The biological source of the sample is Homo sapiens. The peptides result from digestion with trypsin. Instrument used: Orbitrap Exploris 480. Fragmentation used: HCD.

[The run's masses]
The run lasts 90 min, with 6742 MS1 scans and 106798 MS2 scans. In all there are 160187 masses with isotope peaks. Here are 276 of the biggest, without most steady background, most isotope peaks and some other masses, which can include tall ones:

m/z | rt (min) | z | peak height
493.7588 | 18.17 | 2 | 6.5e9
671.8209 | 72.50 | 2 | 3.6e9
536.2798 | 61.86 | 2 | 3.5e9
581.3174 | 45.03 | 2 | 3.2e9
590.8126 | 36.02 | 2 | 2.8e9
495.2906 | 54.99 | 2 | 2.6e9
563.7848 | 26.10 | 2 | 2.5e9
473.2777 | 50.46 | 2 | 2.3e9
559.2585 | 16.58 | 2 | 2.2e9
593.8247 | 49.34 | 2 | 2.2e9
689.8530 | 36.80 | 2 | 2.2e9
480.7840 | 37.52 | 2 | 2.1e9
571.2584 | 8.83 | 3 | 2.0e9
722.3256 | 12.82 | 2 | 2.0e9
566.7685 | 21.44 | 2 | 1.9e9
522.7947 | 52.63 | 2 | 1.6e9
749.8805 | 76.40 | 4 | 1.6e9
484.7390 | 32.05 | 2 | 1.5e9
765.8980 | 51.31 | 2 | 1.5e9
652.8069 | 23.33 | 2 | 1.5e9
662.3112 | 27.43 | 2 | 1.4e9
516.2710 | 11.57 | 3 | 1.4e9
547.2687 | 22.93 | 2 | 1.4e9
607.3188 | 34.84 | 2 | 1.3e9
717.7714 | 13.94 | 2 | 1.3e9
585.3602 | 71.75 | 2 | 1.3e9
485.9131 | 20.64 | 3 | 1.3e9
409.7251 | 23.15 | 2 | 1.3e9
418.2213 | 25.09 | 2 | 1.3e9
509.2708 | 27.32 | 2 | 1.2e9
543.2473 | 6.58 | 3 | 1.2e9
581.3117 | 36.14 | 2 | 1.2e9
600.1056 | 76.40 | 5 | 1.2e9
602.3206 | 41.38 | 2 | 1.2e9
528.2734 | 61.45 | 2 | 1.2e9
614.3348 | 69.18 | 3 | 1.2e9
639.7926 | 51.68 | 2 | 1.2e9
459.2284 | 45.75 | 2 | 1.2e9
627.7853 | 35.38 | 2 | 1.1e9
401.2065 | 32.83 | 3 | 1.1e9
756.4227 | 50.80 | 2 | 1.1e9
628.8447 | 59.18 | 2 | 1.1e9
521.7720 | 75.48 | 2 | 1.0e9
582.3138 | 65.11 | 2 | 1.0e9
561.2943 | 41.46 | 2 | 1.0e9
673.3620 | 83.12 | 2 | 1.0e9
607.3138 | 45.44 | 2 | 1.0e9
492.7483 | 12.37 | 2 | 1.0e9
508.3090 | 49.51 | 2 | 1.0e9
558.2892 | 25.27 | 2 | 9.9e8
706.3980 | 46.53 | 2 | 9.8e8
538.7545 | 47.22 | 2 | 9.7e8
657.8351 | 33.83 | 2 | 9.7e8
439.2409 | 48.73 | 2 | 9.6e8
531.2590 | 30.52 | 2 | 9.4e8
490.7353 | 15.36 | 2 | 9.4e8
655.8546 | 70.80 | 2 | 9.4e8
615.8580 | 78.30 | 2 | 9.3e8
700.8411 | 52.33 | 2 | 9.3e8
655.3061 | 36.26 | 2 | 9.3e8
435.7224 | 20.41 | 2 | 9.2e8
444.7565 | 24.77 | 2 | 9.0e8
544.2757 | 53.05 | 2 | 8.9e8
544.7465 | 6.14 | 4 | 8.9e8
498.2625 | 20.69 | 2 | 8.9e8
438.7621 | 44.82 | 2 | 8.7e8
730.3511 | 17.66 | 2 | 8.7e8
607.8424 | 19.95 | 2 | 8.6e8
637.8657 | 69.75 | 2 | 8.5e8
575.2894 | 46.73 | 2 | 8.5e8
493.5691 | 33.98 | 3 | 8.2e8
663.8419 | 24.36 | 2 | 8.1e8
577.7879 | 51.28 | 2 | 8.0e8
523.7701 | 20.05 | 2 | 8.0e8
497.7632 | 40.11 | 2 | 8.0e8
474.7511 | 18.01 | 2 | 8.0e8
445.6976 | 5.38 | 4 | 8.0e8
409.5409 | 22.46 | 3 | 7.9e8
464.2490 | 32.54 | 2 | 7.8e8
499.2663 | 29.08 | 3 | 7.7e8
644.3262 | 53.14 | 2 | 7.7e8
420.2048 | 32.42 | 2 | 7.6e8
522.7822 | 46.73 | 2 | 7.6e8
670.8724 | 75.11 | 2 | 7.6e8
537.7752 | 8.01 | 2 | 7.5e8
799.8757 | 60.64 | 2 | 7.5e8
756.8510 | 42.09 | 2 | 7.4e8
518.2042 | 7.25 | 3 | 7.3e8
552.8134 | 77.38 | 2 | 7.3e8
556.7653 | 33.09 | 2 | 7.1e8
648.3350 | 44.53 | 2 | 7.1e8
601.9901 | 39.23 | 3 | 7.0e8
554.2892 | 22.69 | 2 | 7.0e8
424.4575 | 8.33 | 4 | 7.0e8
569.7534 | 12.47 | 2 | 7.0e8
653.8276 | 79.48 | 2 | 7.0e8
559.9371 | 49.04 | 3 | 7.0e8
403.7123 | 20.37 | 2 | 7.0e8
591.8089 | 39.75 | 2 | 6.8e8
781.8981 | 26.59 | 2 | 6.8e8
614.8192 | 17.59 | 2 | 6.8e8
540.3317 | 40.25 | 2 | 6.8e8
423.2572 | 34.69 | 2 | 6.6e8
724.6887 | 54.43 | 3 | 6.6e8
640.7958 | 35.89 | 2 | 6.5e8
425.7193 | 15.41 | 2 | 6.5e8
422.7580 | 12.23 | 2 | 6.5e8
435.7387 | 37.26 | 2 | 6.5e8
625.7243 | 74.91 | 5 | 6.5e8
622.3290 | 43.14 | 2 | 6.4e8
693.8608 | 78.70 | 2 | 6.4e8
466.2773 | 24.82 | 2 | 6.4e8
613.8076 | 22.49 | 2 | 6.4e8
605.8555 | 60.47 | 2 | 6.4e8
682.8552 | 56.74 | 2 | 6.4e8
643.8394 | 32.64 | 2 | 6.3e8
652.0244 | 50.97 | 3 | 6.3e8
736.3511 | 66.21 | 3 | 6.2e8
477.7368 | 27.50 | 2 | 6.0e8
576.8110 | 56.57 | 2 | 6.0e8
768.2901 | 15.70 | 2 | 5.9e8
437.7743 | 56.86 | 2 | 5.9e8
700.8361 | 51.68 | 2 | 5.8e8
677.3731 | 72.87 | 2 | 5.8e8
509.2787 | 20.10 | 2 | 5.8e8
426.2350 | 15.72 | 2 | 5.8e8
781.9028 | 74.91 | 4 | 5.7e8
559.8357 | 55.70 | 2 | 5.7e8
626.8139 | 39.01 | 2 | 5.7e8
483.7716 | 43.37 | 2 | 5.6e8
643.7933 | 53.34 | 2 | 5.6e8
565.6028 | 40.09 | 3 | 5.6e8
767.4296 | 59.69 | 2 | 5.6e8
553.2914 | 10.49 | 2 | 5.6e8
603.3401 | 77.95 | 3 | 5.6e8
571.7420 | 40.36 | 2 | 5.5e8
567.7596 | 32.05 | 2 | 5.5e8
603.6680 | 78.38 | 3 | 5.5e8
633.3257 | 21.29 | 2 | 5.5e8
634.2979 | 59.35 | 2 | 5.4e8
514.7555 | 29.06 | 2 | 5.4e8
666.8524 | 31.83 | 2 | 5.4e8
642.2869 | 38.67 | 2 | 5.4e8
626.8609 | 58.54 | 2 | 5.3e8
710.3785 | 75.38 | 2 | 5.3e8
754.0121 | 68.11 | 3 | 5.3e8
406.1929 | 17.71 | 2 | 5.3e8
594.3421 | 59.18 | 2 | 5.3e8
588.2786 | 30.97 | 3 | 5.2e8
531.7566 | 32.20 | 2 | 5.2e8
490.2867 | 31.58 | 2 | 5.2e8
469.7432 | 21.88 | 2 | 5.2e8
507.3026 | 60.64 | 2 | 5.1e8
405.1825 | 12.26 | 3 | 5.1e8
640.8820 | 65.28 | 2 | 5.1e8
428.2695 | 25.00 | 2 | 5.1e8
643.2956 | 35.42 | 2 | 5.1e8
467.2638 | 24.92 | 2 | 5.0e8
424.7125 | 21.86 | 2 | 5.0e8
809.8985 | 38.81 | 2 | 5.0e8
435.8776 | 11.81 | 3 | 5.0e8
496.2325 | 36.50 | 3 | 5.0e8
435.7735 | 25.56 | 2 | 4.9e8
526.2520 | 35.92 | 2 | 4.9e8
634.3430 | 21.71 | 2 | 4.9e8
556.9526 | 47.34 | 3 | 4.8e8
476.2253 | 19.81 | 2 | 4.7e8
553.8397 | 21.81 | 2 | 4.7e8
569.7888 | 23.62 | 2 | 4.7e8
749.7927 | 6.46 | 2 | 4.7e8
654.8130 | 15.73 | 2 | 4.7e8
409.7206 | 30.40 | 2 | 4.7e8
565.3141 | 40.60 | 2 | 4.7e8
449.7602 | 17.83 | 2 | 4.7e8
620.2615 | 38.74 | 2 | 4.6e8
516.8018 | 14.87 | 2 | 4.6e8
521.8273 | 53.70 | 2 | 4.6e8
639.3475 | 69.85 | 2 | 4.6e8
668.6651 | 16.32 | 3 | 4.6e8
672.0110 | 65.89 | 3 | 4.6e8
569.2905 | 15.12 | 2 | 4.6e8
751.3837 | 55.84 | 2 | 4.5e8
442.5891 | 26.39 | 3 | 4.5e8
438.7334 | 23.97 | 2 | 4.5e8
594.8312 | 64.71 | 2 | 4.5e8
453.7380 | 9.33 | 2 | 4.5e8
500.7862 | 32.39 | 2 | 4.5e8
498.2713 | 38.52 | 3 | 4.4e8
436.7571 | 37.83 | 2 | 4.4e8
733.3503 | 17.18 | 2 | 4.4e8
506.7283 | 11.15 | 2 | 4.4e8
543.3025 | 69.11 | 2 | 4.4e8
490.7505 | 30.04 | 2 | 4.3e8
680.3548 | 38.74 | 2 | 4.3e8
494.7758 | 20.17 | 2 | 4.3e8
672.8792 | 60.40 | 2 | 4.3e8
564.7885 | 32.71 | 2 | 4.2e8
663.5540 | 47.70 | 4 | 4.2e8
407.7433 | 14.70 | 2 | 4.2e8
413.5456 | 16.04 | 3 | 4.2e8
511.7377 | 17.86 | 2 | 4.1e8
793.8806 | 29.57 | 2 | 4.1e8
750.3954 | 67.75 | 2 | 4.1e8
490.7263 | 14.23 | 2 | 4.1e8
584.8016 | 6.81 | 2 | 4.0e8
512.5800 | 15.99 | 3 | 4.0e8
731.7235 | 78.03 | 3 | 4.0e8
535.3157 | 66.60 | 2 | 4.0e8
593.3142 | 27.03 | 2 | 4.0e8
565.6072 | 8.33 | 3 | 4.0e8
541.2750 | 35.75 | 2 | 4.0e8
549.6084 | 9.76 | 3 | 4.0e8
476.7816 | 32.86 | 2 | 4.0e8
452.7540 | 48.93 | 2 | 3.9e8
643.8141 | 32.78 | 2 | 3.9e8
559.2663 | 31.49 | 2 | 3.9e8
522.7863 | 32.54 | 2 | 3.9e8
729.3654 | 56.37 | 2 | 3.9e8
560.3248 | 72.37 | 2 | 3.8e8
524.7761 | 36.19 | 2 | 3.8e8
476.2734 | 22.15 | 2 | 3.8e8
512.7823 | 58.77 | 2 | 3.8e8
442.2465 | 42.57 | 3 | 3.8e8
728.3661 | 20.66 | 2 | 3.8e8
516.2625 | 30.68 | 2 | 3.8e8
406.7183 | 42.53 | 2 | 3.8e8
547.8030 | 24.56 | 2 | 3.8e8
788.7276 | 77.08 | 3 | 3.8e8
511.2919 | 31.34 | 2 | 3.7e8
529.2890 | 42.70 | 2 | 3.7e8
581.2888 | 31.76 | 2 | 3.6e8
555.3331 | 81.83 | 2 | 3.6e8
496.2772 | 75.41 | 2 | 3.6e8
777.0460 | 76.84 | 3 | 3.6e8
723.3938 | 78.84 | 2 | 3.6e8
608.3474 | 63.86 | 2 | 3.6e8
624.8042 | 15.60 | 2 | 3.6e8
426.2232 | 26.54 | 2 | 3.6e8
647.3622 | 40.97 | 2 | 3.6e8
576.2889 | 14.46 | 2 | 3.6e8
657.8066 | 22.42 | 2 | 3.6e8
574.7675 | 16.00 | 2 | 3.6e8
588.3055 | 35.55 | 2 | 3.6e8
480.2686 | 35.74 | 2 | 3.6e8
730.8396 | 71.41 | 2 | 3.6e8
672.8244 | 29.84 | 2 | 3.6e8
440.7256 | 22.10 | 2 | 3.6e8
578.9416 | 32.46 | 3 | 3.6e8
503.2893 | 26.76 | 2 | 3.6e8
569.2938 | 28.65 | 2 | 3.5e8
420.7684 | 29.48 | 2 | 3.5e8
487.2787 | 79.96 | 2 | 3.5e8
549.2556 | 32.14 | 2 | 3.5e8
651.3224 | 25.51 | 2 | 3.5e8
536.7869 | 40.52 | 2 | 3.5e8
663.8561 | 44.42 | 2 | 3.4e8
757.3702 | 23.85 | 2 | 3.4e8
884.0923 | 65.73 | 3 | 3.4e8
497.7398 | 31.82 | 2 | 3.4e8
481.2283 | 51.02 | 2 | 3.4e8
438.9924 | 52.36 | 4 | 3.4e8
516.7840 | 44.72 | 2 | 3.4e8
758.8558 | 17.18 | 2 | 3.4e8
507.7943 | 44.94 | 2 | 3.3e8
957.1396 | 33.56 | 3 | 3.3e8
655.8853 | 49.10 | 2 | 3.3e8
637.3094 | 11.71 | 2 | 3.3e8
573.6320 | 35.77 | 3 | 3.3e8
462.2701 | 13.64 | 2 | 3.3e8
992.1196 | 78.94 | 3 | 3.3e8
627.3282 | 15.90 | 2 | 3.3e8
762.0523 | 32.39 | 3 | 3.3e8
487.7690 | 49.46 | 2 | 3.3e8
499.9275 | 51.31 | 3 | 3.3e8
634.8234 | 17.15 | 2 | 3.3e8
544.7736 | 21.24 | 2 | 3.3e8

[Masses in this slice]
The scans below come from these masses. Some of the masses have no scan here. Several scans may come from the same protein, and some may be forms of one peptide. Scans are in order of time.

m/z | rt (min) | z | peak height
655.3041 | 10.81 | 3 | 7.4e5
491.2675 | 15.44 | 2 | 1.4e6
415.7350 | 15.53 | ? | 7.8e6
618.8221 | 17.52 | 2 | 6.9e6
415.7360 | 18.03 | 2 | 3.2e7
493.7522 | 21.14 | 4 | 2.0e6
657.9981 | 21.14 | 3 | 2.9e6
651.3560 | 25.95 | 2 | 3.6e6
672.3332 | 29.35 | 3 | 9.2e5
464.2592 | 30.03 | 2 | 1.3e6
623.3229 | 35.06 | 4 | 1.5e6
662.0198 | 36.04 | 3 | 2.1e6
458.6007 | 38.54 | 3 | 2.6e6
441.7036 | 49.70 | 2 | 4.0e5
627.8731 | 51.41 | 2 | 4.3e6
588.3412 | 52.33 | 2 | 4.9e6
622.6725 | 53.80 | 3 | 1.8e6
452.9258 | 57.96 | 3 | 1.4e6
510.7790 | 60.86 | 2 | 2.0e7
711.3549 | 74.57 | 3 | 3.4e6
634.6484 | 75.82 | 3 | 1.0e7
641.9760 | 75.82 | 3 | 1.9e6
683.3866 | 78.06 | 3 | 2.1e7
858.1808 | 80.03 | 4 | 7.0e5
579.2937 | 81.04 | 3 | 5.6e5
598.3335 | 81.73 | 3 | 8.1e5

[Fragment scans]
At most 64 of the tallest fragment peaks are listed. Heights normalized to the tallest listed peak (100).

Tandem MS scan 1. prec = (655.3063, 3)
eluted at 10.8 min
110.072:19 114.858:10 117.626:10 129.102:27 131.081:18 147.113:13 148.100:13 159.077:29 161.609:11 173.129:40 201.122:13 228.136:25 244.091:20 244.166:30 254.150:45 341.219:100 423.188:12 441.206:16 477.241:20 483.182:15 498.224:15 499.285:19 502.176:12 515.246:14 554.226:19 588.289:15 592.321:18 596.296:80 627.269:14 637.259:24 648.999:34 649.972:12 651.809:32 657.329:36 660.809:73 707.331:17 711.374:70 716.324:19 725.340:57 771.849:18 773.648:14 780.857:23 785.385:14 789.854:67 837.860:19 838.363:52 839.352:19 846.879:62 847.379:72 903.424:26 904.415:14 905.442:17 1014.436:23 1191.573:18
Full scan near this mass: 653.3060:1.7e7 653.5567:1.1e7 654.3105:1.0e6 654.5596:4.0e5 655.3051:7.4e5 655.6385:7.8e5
Fragment ions: y3 = 341.219, y12++ = 596.296, y13++ = 660.809, y16++ iso1 = 847.379, y7 = 711.374, y15++ = 789.854, y16++ = 846.879, y14++ = 725.340, y16-NH3++ = 838.363, b3-H2O = 254.150, internal-SL-CO = 173.129, y13-H2O++ = 651.809, y2 = 244.166, b2 = 159.077, y1-H2O = 129.102, y17++ = 903.424, internal-LN = 228.136, y15-H2O++ = 780.857, internal-NE = 244.091, y5 = 499.285, y14-H2O++ = 716.324, y16-H2O++ = 837.860, immonium H = 110.072, y12 = 1191.573, a2 = 131.081, y9 = 905.442, b5-NH3 = 498.224, b12++ = 627.269, b5 = 515.246, internal-SL = 201.122, y1 = 147.113, internal-NEEE = 502.176
Possible identities:
#1 ASLNEEEGTQGHPDGTPPK (99%)
Source protein: Pro-interleukin-16 (IL16, Q14005)

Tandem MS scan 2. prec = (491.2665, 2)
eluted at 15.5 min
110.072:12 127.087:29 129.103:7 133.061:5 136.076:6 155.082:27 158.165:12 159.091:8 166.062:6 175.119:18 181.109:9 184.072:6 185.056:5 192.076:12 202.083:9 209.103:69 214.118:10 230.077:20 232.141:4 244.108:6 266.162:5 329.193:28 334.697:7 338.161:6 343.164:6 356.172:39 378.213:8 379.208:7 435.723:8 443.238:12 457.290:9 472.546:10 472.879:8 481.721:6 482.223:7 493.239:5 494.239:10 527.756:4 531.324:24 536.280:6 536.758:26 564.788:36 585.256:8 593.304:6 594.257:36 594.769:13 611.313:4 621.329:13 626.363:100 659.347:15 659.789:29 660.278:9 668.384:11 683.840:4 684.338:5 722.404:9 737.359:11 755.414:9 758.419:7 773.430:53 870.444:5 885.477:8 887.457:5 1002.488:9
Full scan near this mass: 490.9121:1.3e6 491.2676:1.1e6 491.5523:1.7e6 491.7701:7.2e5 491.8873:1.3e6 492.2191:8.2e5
Fragment ions: y6 = 626.363, b2 = 209.103, y7 = 773.430, b3 = 356.172, y1 = 175.119, immonium H = 110.072, a2 = 181.109, y7-H2O = 755.414, y7-H2O++ = 378.213, b3-H2O = 338.161
Possible identities:
#1 AHFPGPVTR (90%)
Source protein: Immunity-related GTPase family Q protein (IRGQ, Q8WZA9)

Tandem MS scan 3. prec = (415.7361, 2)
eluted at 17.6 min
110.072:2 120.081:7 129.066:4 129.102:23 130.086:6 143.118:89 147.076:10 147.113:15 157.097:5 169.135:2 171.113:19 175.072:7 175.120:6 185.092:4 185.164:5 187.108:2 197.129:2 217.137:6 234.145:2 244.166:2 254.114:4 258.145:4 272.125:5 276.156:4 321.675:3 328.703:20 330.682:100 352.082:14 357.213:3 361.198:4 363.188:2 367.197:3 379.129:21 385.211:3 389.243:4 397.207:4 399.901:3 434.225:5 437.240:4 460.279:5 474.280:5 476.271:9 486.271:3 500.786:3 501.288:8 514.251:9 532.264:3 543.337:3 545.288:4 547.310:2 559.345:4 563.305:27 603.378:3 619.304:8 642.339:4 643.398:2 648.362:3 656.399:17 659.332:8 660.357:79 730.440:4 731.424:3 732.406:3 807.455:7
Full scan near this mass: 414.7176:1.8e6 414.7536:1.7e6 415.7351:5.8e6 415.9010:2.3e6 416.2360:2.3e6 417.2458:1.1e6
Fragment ions: y6++ = 330.682, a2 = 143.118, y6 = 660.357, y5 = 563.305, y1-H2O = 129.102, b2 = 171.113, y1 = 147.113, internal-SS-CO = 147.076, internal-PSSIE = 514.251, y4 = 476.271, internal-SS = 175.072, y1-NH3 = 130.086, internal-PSS = 272.125, internal-PS-CO = 157.097, y5-H2O = 545.288, y2 = 276.156, y3 = 389.243, internal-PS = 185.092, y2-H2O = 258.145, internal-PSS-H2O = 254.114, internal-LPSS = 385.211, y6-H2O++ = 321.675
Possible identities:
#1 GLPSSIEK (99%)
Source protein: Immunoglobulin heavy constant gamma 4 (IGHG4, P01861)

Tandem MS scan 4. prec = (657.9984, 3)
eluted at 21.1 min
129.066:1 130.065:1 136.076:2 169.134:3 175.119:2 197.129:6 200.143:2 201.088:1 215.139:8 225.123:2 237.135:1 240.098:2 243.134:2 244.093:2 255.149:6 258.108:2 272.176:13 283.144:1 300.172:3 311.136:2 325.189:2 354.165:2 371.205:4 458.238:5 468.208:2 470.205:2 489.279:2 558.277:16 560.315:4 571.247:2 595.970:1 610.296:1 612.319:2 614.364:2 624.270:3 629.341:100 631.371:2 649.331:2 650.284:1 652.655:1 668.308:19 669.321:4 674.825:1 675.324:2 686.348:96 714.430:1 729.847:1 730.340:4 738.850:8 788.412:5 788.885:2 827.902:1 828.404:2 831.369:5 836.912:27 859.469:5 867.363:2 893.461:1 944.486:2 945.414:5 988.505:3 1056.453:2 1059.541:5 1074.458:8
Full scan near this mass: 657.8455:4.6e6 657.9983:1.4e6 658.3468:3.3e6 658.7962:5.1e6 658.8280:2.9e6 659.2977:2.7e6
Fragment ions: y15++ = 836.912, y10-NH3++ = 558.277, a2 = 272.176, y13++ = 738.850, y4 = 458.238, y13-NH3++ = 730.340, b2 = 300.172, y8 = 944.486, y1 = 175.119, y15-NH3++ = 828.404, y12++ iso1 = 675.324, internal-PVQ = 325.189, y15-H2O++ = 827.902, y13-H2O++ = 729.847, y11++ = 610.296, y6 = 714.430, y12++ = 674.825, y16++ = 893.461, y16+++ = 595.970
Possible identities:
#1 WLPVQESSTDDKKPGER (99%)
Source protein: Signal peptidase complex subunit 1 (SPCS1, Q9Y6A9)
Probably mixed in: EIENYPTC(cam)YK, charge 2, m/z 658.79; its peaks: b2 = 243.134, y3 = 470.205, y5 = 668.308, y6 = 831.369, y7 = 945.414, y8 = 1074.458

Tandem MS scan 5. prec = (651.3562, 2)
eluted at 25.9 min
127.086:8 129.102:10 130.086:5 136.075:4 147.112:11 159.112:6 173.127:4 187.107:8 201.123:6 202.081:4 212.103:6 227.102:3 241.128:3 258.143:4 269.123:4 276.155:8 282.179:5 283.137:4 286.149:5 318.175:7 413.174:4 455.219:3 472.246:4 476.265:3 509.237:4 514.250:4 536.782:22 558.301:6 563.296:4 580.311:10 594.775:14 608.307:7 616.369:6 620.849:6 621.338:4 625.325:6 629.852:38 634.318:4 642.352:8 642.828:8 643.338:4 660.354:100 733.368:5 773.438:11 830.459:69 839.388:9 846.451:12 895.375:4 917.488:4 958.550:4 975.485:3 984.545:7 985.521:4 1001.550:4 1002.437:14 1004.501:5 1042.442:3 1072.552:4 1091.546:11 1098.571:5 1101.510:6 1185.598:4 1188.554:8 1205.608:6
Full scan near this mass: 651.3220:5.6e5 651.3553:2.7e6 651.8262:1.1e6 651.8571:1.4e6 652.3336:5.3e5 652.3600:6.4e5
Relative to scan 3, the neutral mass is about 471.24 Da heavier. The peaks in common include scan 3's y1, y2, y4, y5 and y6. Moved by the same mass: that scan's b2 to 642.352 (b6 here).
Fragment ions: y6 = 660.354, y8 = 830.459, y1 = 147.112, y7 = 773.438, y1-H2O = 129.102, y2 = 276.155, b2 = 187.107, b6 = 642.352, y9-NH3 = 984.545, a2 = 159.112, internal-SI = 201.123, b6-NH3 = 625.325, y10++ = 558.301, y1-NH3 = 130.086, y10-NH3 = 1098.571, internal-NK(carb) = 286.149, y2-H2O = 258.143, b4 = 472.246, internal-PSSIE = 514.250, y5 = 563.296, internal-SI-CO = 173.127, y11-NH3 = 1185.598, b3-H2O = 283.137, internal-SN = 202.081, y9 = 1001.550, y4 = 476.265, b4-NH3 = 455.219
Possible identities:
#1 VSNK(carb)GLPSSIEK (90%)
Source protein: Immunoglobulin heavy constant gamma 4 (IGHG4, P01861)

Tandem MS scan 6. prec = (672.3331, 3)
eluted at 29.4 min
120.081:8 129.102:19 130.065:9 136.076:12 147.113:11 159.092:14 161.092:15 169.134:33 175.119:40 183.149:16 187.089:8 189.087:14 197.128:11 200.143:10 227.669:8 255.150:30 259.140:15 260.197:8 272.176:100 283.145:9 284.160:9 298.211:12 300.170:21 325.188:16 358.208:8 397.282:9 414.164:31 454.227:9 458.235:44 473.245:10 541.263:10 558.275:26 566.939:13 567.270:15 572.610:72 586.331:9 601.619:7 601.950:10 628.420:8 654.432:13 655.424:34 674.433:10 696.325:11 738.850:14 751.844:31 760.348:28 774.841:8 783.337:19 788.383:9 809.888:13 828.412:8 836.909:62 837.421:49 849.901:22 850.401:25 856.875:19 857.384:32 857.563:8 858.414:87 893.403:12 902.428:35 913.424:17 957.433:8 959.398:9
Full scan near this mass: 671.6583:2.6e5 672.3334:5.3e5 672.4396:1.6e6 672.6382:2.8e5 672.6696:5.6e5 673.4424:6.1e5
Fragment ions: a2 = 272.176, y15++ = 858.414, y15+++ = 572.610, y4 = 458.235, y1 = 175.119, y13-NH3++ = 751.844, y13++ = 760.348, y15-NH3++ iso1 = 850.401, y15-NH3++ = 849.901, b2 = 300.170, internal-PVQ = 325.188, immonium W = 159.092, y14++ = 809.888, y12++ = 696.325, internal-PVQES = 541.263, y5 = 586.331, internal-PVQE = 454.227
Possible identities:
#1 WLPVQESSTDDK(carb)KPGER (25%)
Source protein: Signal peptidase complex subunit 1 (SPCS1, Q9Y6A9), if the peptide is right

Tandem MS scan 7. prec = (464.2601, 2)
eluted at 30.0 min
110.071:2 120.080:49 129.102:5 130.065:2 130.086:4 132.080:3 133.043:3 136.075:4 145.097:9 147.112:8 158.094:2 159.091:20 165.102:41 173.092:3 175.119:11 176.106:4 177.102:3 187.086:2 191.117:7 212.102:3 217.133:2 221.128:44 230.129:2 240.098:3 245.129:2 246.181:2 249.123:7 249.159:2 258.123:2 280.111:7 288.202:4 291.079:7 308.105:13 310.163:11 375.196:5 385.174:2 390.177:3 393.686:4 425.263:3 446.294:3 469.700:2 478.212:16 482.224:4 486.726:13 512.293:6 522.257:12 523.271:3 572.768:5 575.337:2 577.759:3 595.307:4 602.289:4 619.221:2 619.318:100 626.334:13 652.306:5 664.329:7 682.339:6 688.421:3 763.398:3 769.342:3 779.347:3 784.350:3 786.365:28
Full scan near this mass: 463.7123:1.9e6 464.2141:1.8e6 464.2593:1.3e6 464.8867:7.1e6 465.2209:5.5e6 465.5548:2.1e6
Fragment ions: y1 = 147.112, b6-H2O = 664.329, b6 = 682.339, y1-H2O = 129.102, y1-NH3 = 130.086, b4 = 482.224, b5 = 595.307, y6 = 688.421, b2 = 240.098, a2 = 212.102, y4 = 446.294, b7-H2O = 763.398, y5 = 575.337, y2 = 246.181
Possible identities:
#1 QE(-h2o)LELSVK (40%)
Source protein: UTP--glucose-1-phosphate uridylyltransferase (UGP2, Q16851), if the peptide is right

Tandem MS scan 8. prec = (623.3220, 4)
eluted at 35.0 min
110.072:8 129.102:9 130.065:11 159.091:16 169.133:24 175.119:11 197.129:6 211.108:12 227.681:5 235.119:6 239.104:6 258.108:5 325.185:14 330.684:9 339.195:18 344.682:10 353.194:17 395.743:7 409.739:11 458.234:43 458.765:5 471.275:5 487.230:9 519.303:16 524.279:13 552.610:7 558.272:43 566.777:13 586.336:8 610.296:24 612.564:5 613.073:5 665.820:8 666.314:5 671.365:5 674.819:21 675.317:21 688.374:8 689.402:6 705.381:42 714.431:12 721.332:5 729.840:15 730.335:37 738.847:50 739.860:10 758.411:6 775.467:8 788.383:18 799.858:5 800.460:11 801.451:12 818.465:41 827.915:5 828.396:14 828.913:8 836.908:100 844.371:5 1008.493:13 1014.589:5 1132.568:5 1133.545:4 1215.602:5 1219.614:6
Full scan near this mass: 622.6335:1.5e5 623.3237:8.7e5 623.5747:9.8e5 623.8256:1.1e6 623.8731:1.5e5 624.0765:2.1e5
Against scan 4, the neutral mass is about 518.29 Da heavier. Recurring here: that scan's y1, y4, y6, y11++, y12++, y13++ and y15++. Moved by the same mass: scan 4's b2 to 818.465 (b6 here).
Fragment ions: y15++ = 836.908, y13++ = 738.847, y4 = 458.234, y15+++ = 558.272, b5 = 705.381, b6 = 818.465, y13-NH3++ = 730.335, y11++ = 610.296, internal-PV-CO = 169.133, y12++ iso1 = 675.317, y12++ = 674.819, y14++ = 788.383, b5++ = 353.194, immonium W = 159.091, b4 = 519.303, y13-H2O++ = 729.840, internal-PVQ = 325.185, y15-NH3++ = 828.396, y10++ = 566.777, y6 = 714.431, b6-H2O = 800.460, b6++ = 409.739, y1 = 175.119, b5-NH3++ = 344.682, immonium H = 110.072, y12-H2O++ = 665.820, y5 = 586.336, b2 = 235.119, internal-PV = 197.129, internal-QE = 258.108, b8 = 1014.589, y15-H2O++ = 827.915, y12-NH3++ = 666.314, y10 = 1132.568
Possible identities:
#1 HPLK(carb)WLPVQESSTDDKKPGER (90%)
Source protein: Signal peptidase complex subunit 1 (SPCS1, Q9Y6A9)

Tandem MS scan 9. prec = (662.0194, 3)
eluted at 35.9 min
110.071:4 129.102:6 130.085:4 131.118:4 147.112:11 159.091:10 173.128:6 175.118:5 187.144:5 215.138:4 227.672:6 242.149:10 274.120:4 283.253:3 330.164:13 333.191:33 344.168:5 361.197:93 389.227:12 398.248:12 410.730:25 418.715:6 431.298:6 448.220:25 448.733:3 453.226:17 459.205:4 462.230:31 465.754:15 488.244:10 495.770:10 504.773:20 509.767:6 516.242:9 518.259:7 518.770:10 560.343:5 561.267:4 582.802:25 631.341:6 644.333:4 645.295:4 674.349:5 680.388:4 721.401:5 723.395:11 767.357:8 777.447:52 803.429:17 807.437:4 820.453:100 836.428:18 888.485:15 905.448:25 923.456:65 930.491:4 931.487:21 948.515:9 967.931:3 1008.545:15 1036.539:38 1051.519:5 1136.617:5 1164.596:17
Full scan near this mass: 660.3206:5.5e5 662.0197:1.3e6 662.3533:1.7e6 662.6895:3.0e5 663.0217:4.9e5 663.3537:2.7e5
Fragment ions: y6 = 820.453, b6++ = 361.197, b8 = 923.456, b9 = 1036.539, b8++ = 462.230, y6++ = 410.730, b8-H2O = 905.448, b10++ = 582.802, y7-NH3 = 931.487, b7 = 836.428, y6-NH3 = 803.429, b10 = 1164.596, b8-H2O++ = 453.226, a9 = 1008.545, y7-H2O++ = 465.754, b3 = 398.248, y1 = 147.112, y5 = 723.395, b2 = 242.149, b9++ = 518.770, y7 = 948.515, y1-H2O = 129.102, b7++ = 418.715, b11++ = 631.341, y3 = 431.298, b9-H2O++ = 509.767, internal-PYEK(carb)I = 674.349, y4 = 560.343, b6 = 721.401, internal-PYEK(carb) = 561.267, y1-NH3 = 130.085, y7-H2O = 930.491
Possible identities:
#1 IQRPPEDSIQPYEK(carb)IK (90%)
Source protein: UTP--glucose-1-phosphate uridylyltransferase (UGP2, Q16851)

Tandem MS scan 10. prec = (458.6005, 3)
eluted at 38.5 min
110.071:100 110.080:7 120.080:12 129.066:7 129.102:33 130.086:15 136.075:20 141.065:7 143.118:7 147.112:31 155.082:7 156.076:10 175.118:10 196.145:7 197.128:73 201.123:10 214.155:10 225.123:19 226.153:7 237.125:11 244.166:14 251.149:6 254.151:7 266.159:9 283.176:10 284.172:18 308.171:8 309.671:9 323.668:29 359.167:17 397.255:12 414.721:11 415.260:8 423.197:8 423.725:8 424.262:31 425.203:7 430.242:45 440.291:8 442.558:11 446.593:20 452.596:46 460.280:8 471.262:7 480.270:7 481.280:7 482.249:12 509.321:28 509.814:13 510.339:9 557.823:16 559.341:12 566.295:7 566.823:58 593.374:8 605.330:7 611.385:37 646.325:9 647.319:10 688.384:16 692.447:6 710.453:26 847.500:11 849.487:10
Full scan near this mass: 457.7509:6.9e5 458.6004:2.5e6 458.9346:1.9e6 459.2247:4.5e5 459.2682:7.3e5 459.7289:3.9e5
Fragment ions: immonium H = 110.071, y10++ = 566.823, precursor-H2O+++ = 452.596, y5 = 611.385, y1-H2O = 129.102, y7++ = 424.262, y1 = 147.112, b6-H2O++ = 323.668, y6 = 710.453, b2-NH3 = 225.123, y2 = 284.172, y10-H2O++ = 557.823, y1-NH3 = 130.086, y3 = 397.255, y7 = 847.500, internal-VT = 201.123, b6-NH3 = 647.319, a2 = 214.155, y4 = 510.339, y2-H2O = 266.159, b6-H2O = 646.325, b8-H2O++ = 423.725, y7-H2O++ = 415.260, internal-DGIH = 423.197, y5-H2O = 593.374, internal-GIH = 308.171, b9-H2O++ = 480.270, b11-H2O++ = 605.330, y6-H2O = 692.447, internal-IH = 251.149
Possible identities:
#1 QLDGIHVTILHK (99%)
Source protein: Pro-interleukin-16 (IL16, Q14005)

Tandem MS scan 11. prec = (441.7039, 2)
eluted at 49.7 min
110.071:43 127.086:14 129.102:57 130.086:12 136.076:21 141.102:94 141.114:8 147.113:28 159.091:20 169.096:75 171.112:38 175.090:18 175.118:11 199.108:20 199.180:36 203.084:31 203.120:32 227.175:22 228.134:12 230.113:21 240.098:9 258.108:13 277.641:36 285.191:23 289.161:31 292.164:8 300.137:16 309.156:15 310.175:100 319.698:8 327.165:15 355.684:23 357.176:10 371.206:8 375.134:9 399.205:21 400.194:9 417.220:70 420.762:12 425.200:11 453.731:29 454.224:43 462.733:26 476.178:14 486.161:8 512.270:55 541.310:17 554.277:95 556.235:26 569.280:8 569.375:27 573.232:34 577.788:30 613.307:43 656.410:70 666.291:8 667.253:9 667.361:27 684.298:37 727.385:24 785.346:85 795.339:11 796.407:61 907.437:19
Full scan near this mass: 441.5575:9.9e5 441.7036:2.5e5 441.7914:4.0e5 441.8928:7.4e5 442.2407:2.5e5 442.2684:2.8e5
Fragment ions: y2 = 310.175, y6 = 785.346, y1-H2O = 129.102, a2 = 171.112, y5 = 684.298, b5 = 573.232, y1 = 147.113, y4 = 556.235, immonium Y = 136.076, b2 = 199.108, b3 = 327.165, b3-H2O = 309.156, internal-TQMD = 476.178, y1-NH3 = 130.086, y3 = 425.200, internal-QMD = 375.134, y2-H2O = 292.164, y5-H2O = 666.291
Possible identities:
#1 PTQMDYK (99%)
Source protein: Signal peptidase complex subunit 1 (SPCS1, Q9Y6A9)

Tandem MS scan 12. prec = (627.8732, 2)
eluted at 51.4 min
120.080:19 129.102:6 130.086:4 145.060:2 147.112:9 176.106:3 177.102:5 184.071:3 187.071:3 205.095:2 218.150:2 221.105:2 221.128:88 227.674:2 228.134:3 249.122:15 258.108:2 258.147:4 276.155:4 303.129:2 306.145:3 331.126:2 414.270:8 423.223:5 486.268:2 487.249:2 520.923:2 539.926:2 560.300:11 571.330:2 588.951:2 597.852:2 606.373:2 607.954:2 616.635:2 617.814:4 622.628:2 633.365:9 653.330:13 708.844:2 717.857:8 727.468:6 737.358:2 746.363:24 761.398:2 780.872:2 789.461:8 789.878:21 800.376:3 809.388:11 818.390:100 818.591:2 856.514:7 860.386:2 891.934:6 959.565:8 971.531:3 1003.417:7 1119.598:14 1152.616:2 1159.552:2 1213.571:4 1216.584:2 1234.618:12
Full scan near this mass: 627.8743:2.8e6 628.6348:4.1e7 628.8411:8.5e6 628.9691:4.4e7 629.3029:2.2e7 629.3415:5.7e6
Fragment ions: y1 = 147.112, y4 = 414.270, y8 = 856.514, y1-H2O = 129.102, y7 = 727.468, y1-NH3 = 130.086, b2 = 228.134, y10++ = 571.330, y2 = 218.150
Possible identities:
#1 INK(carb)ESLLPVAK (40%)
Source protein: UTP--glucose-1-phosphate uridylyltransferase (UGP2, Q16851), if the peptide is right

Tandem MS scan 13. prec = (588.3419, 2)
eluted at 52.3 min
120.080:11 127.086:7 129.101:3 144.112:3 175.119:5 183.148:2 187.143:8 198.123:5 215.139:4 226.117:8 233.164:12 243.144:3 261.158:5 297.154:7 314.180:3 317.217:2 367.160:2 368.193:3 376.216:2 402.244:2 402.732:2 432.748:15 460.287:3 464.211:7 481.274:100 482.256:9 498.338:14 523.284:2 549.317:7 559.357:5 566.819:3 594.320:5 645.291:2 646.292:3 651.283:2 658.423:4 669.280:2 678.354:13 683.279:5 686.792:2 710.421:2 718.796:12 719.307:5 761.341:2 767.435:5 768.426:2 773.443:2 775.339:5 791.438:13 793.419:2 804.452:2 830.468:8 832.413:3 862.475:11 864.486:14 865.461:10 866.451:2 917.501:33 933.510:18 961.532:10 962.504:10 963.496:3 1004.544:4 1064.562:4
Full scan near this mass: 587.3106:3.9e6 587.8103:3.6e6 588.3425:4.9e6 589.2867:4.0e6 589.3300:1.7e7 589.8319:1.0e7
Fragment ions: y9++ = 481.274, y8++ = 432.748, y8 = 864.486, y4 = 498.338, b7 = 678.354, y9 = 961.532, a2 = 187.143, internal-PPGPD = 464.211, y7 = 767.435, y1 = 175.119, b2 = 215.139, y6 = 710.421, internal-PGPD = 367.160
Possible identities:
#1 TLPPGPDPLLR (99%)
Source protein: Pro-interleukin-16 (IL16, Q14005)
Probably mixed in: LFSGDVVLTAR, charge 2, m/z 589.33; its peaks: b2 = 261.158, y4 = 460.287, y5 = 559.357, y6 = 658.423, y7 = 773.443, y8 = 830.468, y9 = 917.501, y10 = 1064.562

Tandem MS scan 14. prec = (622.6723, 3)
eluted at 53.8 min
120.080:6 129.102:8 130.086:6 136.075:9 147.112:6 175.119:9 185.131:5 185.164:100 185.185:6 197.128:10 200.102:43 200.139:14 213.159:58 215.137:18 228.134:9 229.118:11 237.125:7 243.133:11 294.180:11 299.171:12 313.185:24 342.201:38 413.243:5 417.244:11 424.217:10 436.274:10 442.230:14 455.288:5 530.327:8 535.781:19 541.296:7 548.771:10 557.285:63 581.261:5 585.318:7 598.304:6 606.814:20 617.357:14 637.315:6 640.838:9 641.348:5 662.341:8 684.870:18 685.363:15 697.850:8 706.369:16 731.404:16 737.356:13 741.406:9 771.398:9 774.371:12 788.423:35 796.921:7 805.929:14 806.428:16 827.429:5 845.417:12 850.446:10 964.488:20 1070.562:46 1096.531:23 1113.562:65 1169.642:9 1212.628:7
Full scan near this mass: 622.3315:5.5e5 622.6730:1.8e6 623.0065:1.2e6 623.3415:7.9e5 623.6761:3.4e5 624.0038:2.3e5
Fragment ions: a2 = 185.164, y9 = 1113.562, y9++ = 557.285, b2 = 213.159, internal-AQ = 200.102, b3 = 342.201, internal-IAQ = 313.185, y9-NH3 = 1096.531, y10++ = 606.814, internal-EI-CO = 215.137, y12++ = 706.369, internal-EIAQ = 442.230, internal-QV-CO = 200.139, y7 = 845.417, internal-AQV = 299.171, y6 = 774.371, internal-VE = 229.118, y2 = 294.180, internal-EI = 243.133, y9-NH3++ = 548.771, internal-VP = 197.128, internal-QV = 228.134, y12-NH3++ = 697.850, y1-H2O = 129.102, y11-NH3++ = 662.341, y10 = 1212.628, y10-NH3++ = 598.304, y1 = 147.112, y5 = 637.315, immonium F = 120.080, y1-NH3 = 130.086, y14++ = 827.429, b4 = 455.288
Possible identities:
#1 LVEIAQVPK(carb)AHVDEFK (90%)
Source protein: UTP--glucose-1-phosphate uridylyltransferase (UGP2, Q16851)

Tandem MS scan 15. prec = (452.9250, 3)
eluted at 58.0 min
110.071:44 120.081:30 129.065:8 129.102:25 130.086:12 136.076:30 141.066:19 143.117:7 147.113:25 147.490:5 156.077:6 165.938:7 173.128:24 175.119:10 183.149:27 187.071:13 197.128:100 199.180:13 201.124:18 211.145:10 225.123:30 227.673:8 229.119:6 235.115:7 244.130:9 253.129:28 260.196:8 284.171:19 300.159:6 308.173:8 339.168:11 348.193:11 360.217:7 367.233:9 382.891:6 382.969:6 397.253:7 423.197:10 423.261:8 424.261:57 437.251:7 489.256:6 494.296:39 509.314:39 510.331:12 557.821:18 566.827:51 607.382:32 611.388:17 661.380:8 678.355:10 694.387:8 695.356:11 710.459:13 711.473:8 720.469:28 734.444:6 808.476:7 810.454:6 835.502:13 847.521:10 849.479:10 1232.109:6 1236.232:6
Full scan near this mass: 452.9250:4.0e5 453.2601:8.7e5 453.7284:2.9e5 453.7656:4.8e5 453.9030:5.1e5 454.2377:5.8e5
Compared with scan 10, this peptide measures about 17.03 Da lighter. Recurring here: that scan's y1, y2, y3, y5, y6, y7++ and y10++.
Fragment ions: a2 = 197.128, y7++ = 424.261, y10++ = 566.827, immonium H = 110.071, y9++ = 509.314, b2 = 225.123, y1 = 147.113, y1-H2O = 129.102, internal-VT-CO = 173.128, y2 = 284.171, internal-VT = 201.124, y10-H2O++ = 557.821, y5 = 611.388, y6 = 710.459, y1-NH3 = 130.086, y7 = 847.521, internal-DGIH = 423.197, internal-GIH = 308.173, y3 = 397.253, internal-LD = 229.119
Possible identities:
#1 (pyro)-QLDGIHVTILHK (99%)
Source protein: Pro-interleukin-16 (IL16, Q14005)
Probably mixed in: ADLIAYLK, charge 2, m/z 453.77; its peaks: b2 = 187.071, y2 = 260.196, y3 = 423.261, y4 = 494.296, y5 = 607.382, y6 = 720.469

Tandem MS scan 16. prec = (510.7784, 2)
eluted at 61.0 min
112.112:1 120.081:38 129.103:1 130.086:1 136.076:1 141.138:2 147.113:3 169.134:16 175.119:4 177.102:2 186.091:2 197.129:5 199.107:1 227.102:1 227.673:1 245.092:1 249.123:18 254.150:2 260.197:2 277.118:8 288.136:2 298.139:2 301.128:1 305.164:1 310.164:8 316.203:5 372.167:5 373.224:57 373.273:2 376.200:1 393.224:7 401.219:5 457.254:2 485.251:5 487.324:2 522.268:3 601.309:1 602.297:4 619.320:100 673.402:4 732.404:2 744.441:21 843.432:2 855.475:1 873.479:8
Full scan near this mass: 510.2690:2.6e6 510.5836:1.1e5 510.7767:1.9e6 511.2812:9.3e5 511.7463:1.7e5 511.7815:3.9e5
Fragment ions: immonium F = 120.081, y6 = 744.441, a2 = 249.123, y7 = 873.479, b2 = 277.118, internal-AWNI = 485.251, internal-AWN = 372.167, y5 = 673.402, y1 = 147.113, y2 = 260.197, y4 = 487.324, y1-NH3 = 130.086, y7-H2O = 855.475, y1-H2O = 129.103
Possible identities:
#1 FEAWNIIK (99%)
Source protein: Pro-interleukin-16 (IL16, Q14005)

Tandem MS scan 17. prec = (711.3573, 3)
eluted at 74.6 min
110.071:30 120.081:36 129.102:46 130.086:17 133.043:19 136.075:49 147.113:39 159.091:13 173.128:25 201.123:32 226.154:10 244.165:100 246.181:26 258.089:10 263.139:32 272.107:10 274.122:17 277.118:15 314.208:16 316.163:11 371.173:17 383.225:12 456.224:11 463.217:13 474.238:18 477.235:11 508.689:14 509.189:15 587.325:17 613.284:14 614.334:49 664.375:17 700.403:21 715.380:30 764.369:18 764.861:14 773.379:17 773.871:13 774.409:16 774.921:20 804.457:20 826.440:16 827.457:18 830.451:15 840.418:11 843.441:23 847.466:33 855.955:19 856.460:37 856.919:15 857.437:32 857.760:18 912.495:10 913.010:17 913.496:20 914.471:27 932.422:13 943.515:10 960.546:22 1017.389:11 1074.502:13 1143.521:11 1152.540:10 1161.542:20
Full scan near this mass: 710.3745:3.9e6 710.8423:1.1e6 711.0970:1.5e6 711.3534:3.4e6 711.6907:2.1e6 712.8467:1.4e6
Fragment ions: y2 = 244.165, y5 = 614.334, y1-H2O = 129.102, y1 = 147.113, b2 = 201.123, y6 = 715.380, y8 = 914.471, a2 = 173.128, y7 = 843.441, y10 = 1161.542, immonium C(cam) = 133.043, y14-H2O++ = 764.369, b4 = 474.238, y14++ = 773.379, internal-C(cam)LP = 371.173, y1-NH3 = 130.086, b5 = 587.325, b3 = 314.208, y14-NH3++ = 764.861, y9 = 1074.502, y10-H2O = 1143.521, b4-H2O = 456.224, b8-H2O = 840.418, y2-H2O = 226.154
Possible identities:
#1 SLLC(cam)LPSSISC(cam)AQTPC(cam)IPK (99%)
Source protein: Pro-interleukin-16 (IL16, Q14005)

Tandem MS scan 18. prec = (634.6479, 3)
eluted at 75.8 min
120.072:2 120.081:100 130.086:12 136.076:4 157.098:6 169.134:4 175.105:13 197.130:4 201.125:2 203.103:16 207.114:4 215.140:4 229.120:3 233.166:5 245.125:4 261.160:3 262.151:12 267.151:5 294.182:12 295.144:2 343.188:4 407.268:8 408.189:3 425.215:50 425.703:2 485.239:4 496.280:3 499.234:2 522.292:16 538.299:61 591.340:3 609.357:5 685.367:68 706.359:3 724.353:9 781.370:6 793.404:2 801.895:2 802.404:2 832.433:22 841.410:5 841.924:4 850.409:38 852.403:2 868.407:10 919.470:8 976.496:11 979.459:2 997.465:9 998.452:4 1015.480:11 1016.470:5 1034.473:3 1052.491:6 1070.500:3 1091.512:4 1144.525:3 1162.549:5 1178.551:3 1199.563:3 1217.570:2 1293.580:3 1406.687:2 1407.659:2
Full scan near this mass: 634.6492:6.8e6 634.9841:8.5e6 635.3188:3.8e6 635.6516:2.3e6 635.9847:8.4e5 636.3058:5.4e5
Fragment ions: immonium F = 120.081, y5 = 685.367, y4 = 538.299, y3 = 425.215, y6 = 832.433, b2 = 203.103, internal-PPVLD = 522.292, a2 = 175.105, y2 = 262.151, internal-PPV = 294.182, y8 = 976.496, internal-PPVL = 407.268, y7 = 919.470, b11-H2O = 1052.491, b6 = 609.357, internal-FL-CO = 233.166, y15-H2O++ = 841.410, internal-FF-CO = 267.151, y9 = 1091.512, internal-PV = 197.130, immonium Y = 136.076, y5++ = 343.188, internal-PV-CO = 169.134, y2-NH3 = 245.125, y10 = 1178.551, b12-H2O = 1199.563, b11 = 1070.500, y11 = 1293.580, internal-LD = 229.120, internal-FL = 261.160, b5 = 496.280, y3-NH3 = 408.189, internal-FF = 295.144, b12 = 1217.570, b8-H2O = 793.404, y14++ iso1 = 802.404, internal-LD-CO = 201.125, y14++ = 801.895
Possible identities:
#1 TTPPVLDSDGSFFLYSR (99%)
Source protein: Immunoglobulin heavy constant gamma 4 (IGHG4, P01861)

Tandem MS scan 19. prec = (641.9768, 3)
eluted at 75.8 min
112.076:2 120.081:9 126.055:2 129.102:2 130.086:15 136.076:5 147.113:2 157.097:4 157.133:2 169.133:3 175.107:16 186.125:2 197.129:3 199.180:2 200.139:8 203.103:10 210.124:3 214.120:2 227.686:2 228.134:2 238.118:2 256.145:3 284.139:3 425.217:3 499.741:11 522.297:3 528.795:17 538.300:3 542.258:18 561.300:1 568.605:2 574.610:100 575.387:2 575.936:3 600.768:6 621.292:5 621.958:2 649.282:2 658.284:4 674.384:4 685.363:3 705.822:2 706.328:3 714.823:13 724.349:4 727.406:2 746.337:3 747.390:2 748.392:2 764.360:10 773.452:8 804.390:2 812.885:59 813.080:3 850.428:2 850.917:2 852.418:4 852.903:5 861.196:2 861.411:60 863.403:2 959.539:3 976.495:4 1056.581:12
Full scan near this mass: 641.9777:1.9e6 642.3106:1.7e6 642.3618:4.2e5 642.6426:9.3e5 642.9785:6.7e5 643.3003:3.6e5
Against scan 18, this peptide measures about 21.99 Da heavier. Shared peaks include that scan's b2, y3, y4, y5 and y8. Shifted by that mass, divided by the ion's charge: scan 18's y14++ to 812.885.
Fragment ions: y15+++ = 574.610, y15++ = 861.411, y14++ = 812.885, y14+++ = 542.258, a2 = 175.107, y12++ = 714.823, b2 = 203.103, y13++ = 764.360, immonium F = 120.081, y10++ = 600.768, y15-NH3++ = 852.903, immonium Y = 136.076, y8 = 976.495, y11++ = 658.284, internal-PV = 197.129, internal-PPVLD = 522.297, y4 = 538.300, y5 = 685.363, y3 = 425.217, internal-PV-CO = 169.133, y11-H2O++ = 649.282, y12-H2O++ = 705.822
Possible identities:
#1 TTPPVLDSDGSFFLYSR with a sodium ion in place of a proton (+21.982 Da) (unlocalised) (90%)
Source protein: Immunoglobulin heavy constant gamma 4 (IGHG4, P01861)

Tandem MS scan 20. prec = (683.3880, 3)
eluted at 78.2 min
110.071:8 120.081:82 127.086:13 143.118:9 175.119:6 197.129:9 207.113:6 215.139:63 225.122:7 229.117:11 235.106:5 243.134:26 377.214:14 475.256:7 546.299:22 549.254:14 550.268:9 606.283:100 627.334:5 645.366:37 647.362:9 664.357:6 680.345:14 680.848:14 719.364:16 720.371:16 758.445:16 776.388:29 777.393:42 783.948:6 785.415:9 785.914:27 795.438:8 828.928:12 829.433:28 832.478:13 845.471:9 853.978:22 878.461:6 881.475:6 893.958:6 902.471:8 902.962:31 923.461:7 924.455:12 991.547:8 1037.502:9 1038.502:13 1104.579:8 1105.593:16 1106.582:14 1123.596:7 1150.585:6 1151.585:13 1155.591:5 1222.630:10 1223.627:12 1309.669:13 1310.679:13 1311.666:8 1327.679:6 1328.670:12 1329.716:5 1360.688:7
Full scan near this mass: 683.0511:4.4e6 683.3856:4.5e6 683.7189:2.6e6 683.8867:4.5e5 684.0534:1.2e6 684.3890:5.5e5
Fragment ions: y6 = 645.366, y5 = 546.299, y16++ = 853.978, y7 = 758.445, b2 = 229.117, y16-NH3++ = 845.471, b15++ = 795.438, y1 = 175.119, b7 = 664.357, y10-NH3 = 1155.591
Possible identities:
#1 IDIPPGAVLENK(carb)IVSGNLR (40%)
Source protein: UTP--glucose-1-phosphate uridylyltransferase (UGP2, Q16851), if the peptide is right

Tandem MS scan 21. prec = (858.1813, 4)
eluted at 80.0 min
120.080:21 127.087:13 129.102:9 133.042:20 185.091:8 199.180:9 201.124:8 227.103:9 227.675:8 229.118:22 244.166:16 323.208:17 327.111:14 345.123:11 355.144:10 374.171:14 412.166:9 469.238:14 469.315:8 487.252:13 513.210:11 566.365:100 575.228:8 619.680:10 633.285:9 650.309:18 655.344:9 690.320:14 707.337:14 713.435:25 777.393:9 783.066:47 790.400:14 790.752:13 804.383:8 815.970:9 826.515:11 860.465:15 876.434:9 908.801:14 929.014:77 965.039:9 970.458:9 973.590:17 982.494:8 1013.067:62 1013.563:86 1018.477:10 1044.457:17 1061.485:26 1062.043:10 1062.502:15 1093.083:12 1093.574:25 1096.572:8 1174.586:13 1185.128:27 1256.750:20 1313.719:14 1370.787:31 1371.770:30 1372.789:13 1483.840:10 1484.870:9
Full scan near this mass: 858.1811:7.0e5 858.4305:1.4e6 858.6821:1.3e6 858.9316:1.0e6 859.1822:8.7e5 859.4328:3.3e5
Fragment ions: y5 = 566.365, y19++ iso1 = 1013.563, y17++ = 929.014, y19++ = 1013.067, y13 = 1370.787, y22++ = 1185.128, b9 = 1061.485, y20++ iso1 = 1093.574, y6 = 713.435, b2 = 229.118, immonium F = 120.080, y11 = 1256.750, immonium C(cam) = 133.042, b5 = 650.309, internal-PPK = 323.208, y8 = 973.590, b9-NH3 = 1044.457, y2 = 244.166, internal-C(cam)PS-H2O = 327.111, b4-H2O = 469.238, internal-PEF = 374.171, b6 = 707.337, b6-NH3 = 690.320, b4 = 487.252, y20++ = 1093.083, internal-C(cam)PS = 345.123, y7 = 826.515, internal-PSC(cam)PA = 513.210, internal-PPC(cam) = 355.144, y17+++ = 619.680, y14 = 1483.840, internal-GPPC(cam) = 412.166, internal-PAPEFL = 655.344, internal-PE = 227.103, y1-H2O = 129.102, b5-NH3 = 633.285, y15++ = 815.970, internal-PS = 185.091, a2 = 201.124, y4 = 469.315, b7 = 804.383
Possible identities:
#1 VESK(carb)YGPPC(cam)PSC(cam)PAPEFLGGPSVFLFPPKPK (85%)
Source protein: Immunoglobulin heavy constant gamma 4 (IGHG4, P01861)

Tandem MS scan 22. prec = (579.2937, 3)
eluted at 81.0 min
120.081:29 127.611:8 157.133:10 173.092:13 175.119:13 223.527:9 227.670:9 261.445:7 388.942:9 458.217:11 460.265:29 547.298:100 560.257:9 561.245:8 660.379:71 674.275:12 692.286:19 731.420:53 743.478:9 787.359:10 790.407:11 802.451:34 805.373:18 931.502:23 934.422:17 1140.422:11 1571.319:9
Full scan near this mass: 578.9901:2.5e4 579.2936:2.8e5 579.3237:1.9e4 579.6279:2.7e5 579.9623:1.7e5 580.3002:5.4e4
Fragment ions: y4 = 547.298, y5 = 660.379, y6 = 731.420, y7 = 802.451, y3 = 460.265, immonium F = 120.081, y8 = 931.502, b7 = 692.286, b8 = 805.373, b9 = 934.422, y1 = 175.119, a2 = 173.092, b7-H2O = 674.275, b8-H2O = 787.359
Possible identities:
#1 EAFETGGLEAALSWVR (99%)
Source protein: Immunity-related GTPase family Q protein (IRGQ, Q8WZA9)

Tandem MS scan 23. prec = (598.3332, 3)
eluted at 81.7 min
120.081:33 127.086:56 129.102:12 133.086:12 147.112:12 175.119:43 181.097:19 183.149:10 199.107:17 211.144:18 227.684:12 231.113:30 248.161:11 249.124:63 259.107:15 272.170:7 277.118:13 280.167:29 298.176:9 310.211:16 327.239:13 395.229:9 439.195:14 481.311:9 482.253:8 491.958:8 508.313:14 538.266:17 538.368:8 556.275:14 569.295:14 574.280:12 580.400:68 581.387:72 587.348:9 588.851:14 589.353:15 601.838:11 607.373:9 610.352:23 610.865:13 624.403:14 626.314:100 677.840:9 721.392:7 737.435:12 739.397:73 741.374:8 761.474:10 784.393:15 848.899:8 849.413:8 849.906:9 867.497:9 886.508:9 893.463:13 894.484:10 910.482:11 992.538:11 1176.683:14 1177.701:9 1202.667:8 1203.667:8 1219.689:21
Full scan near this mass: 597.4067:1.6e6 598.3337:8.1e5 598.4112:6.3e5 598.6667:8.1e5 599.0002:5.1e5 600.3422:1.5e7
Fragment ions: y6 = 626.314, y7 = 739.397, a2 = 249.124, immonium F = 120.081, internal-PTV-H2O = 280.167, y11++ = 610.352, y11 = 1219.689, internal-VPL = 310.211, b2-H2O = 259.107, b5-H2O = 556.275, y5 = 569.295, internal-PTVPL = 508.313, b2 = 277.118, y8-NH3 = 893.463, y1-H2O = 129.102, y1 = 147.112, b5 = 574.280, y2 = 248.161, y9-NH3 = 992.538, y11-NH3++ = 601.838, y8 = 910.482, internal-PTV = 298.176, y3 = 395.229, internal-PLVK(carb) = 481.311, y4 = 482.253, y11-NH3 iso1 = 1203.667, y11-NH3 = 1202.667, y7-H2O = 721.392
Possible identities:
#1 EFPTVPLVK(carb)LGSSFTK (90%)
Source protein: UTP--glucose-1-phosphate uridylyltransferase (UGP2, Q16851)

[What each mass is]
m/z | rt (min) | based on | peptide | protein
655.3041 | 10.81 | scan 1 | ASLNEEEGTQGHPDGTPPK | IL16
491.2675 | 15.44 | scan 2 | AHFPGPVTR | IRGQ
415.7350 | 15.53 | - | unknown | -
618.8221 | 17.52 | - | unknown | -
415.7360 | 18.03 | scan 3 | GLPSSIEK | IGHG4
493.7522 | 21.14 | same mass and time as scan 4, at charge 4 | WLPVQESSTDDKKPGER | SPCS1
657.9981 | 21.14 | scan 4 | WLPVQESSTDDKKPGER | SPCS1
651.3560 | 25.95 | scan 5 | VSNK(carb)GLPSSIEK | IGHG4
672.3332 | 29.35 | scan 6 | WLPVQESSTDDK(carb)KPGER (only a guess) | SPCS1, if the peptide is right
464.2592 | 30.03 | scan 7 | QE(-h2o)LELSVK (only a guess) | UGP2, if the peptide is right
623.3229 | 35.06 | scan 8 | HPLK(carb)WLPVQESSTDDKKPGER | SPCS1
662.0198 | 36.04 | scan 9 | IQRPPEDSIQPYEK(carb)IK | UGP2
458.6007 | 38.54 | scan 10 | QLDGIHVTILHK | IL16
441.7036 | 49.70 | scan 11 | PTQMDYK | SPCS1
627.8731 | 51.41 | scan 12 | INK(carb)ESLLPVAK (only a guess) | UGP2, if the peptide is right
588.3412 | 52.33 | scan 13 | TLPPGPDPLLR | IL16
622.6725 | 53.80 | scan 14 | LVEIAQVPK(carb)AHVDEFK | UGP2
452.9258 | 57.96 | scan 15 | (pyro)-QLDGIHVTILHK | IL16
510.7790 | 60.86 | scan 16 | FEAWNIIK | IL16
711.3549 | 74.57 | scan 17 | SLLC(cam)LPSSISC(cam)AQTPC(cam)IPK | IL16
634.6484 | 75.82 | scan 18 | TTPPVLDSDGSFFLYSR | IGHG4
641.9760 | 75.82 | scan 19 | TTPPVLDSDGSFFLYSR with a sodium ion in place of a proton (+21.982 Da); the site is not settled | IGHG4
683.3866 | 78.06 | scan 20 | IDIPPGAVLENK(carb)IVSGNLR (only a guess) | UGP2, if the peptide is right
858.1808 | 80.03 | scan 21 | VESK(carb)YGPPC(cam)PSC(cam)PAPEFLGGPSVFLFPPKPK | IGHG4
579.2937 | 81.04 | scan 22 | EAFETGGLEAALSWVR | IRGQ
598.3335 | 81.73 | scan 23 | EFPTVPLVK(carb)LGSSFTK | UGP2

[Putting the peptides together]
- Scans 1, 10, 13, 15, 16 and 17: 5 peptides of Pro-interleukin-16 (IL16, Q14005). These scans cover residues 742-760, 933-943, 1001-1019, 1107-1118 and 1298-1305 of its 1332 residues.
- Scans 2 and 22: 2 peptides of Immunity-related GTPase family Q protein (IRGQ, Q8WZA9). These scans cover residues 199-214 and 545-553 of its 623 residues.
- Scans 3, 5, 18, 19 and 21: 4 peptides of Immunoglobulin heavy constant gamma 4 (IGHG4, P01861). These scans cover residues 98-128, 203-214 and 273-289 of its 396 residues.
- Scans 4, 8 and 11: 3 peptides of Signal peptidase complex subunit 1 (SPCS1, Q9Y6A9). These scans cover residues 76-82 and 140-160 of its 169 residues. Scan 6 may belong here too.
- Scans 9, 14 and 23: 3 peptides of UTP--glucose-1-phosphate uridylyltransferase (UGP2, Q16851). These scans cover residues 78-93, 304-319 and 423-438 of its 508 residues. Scans 7, 12 and 20 may belong here too.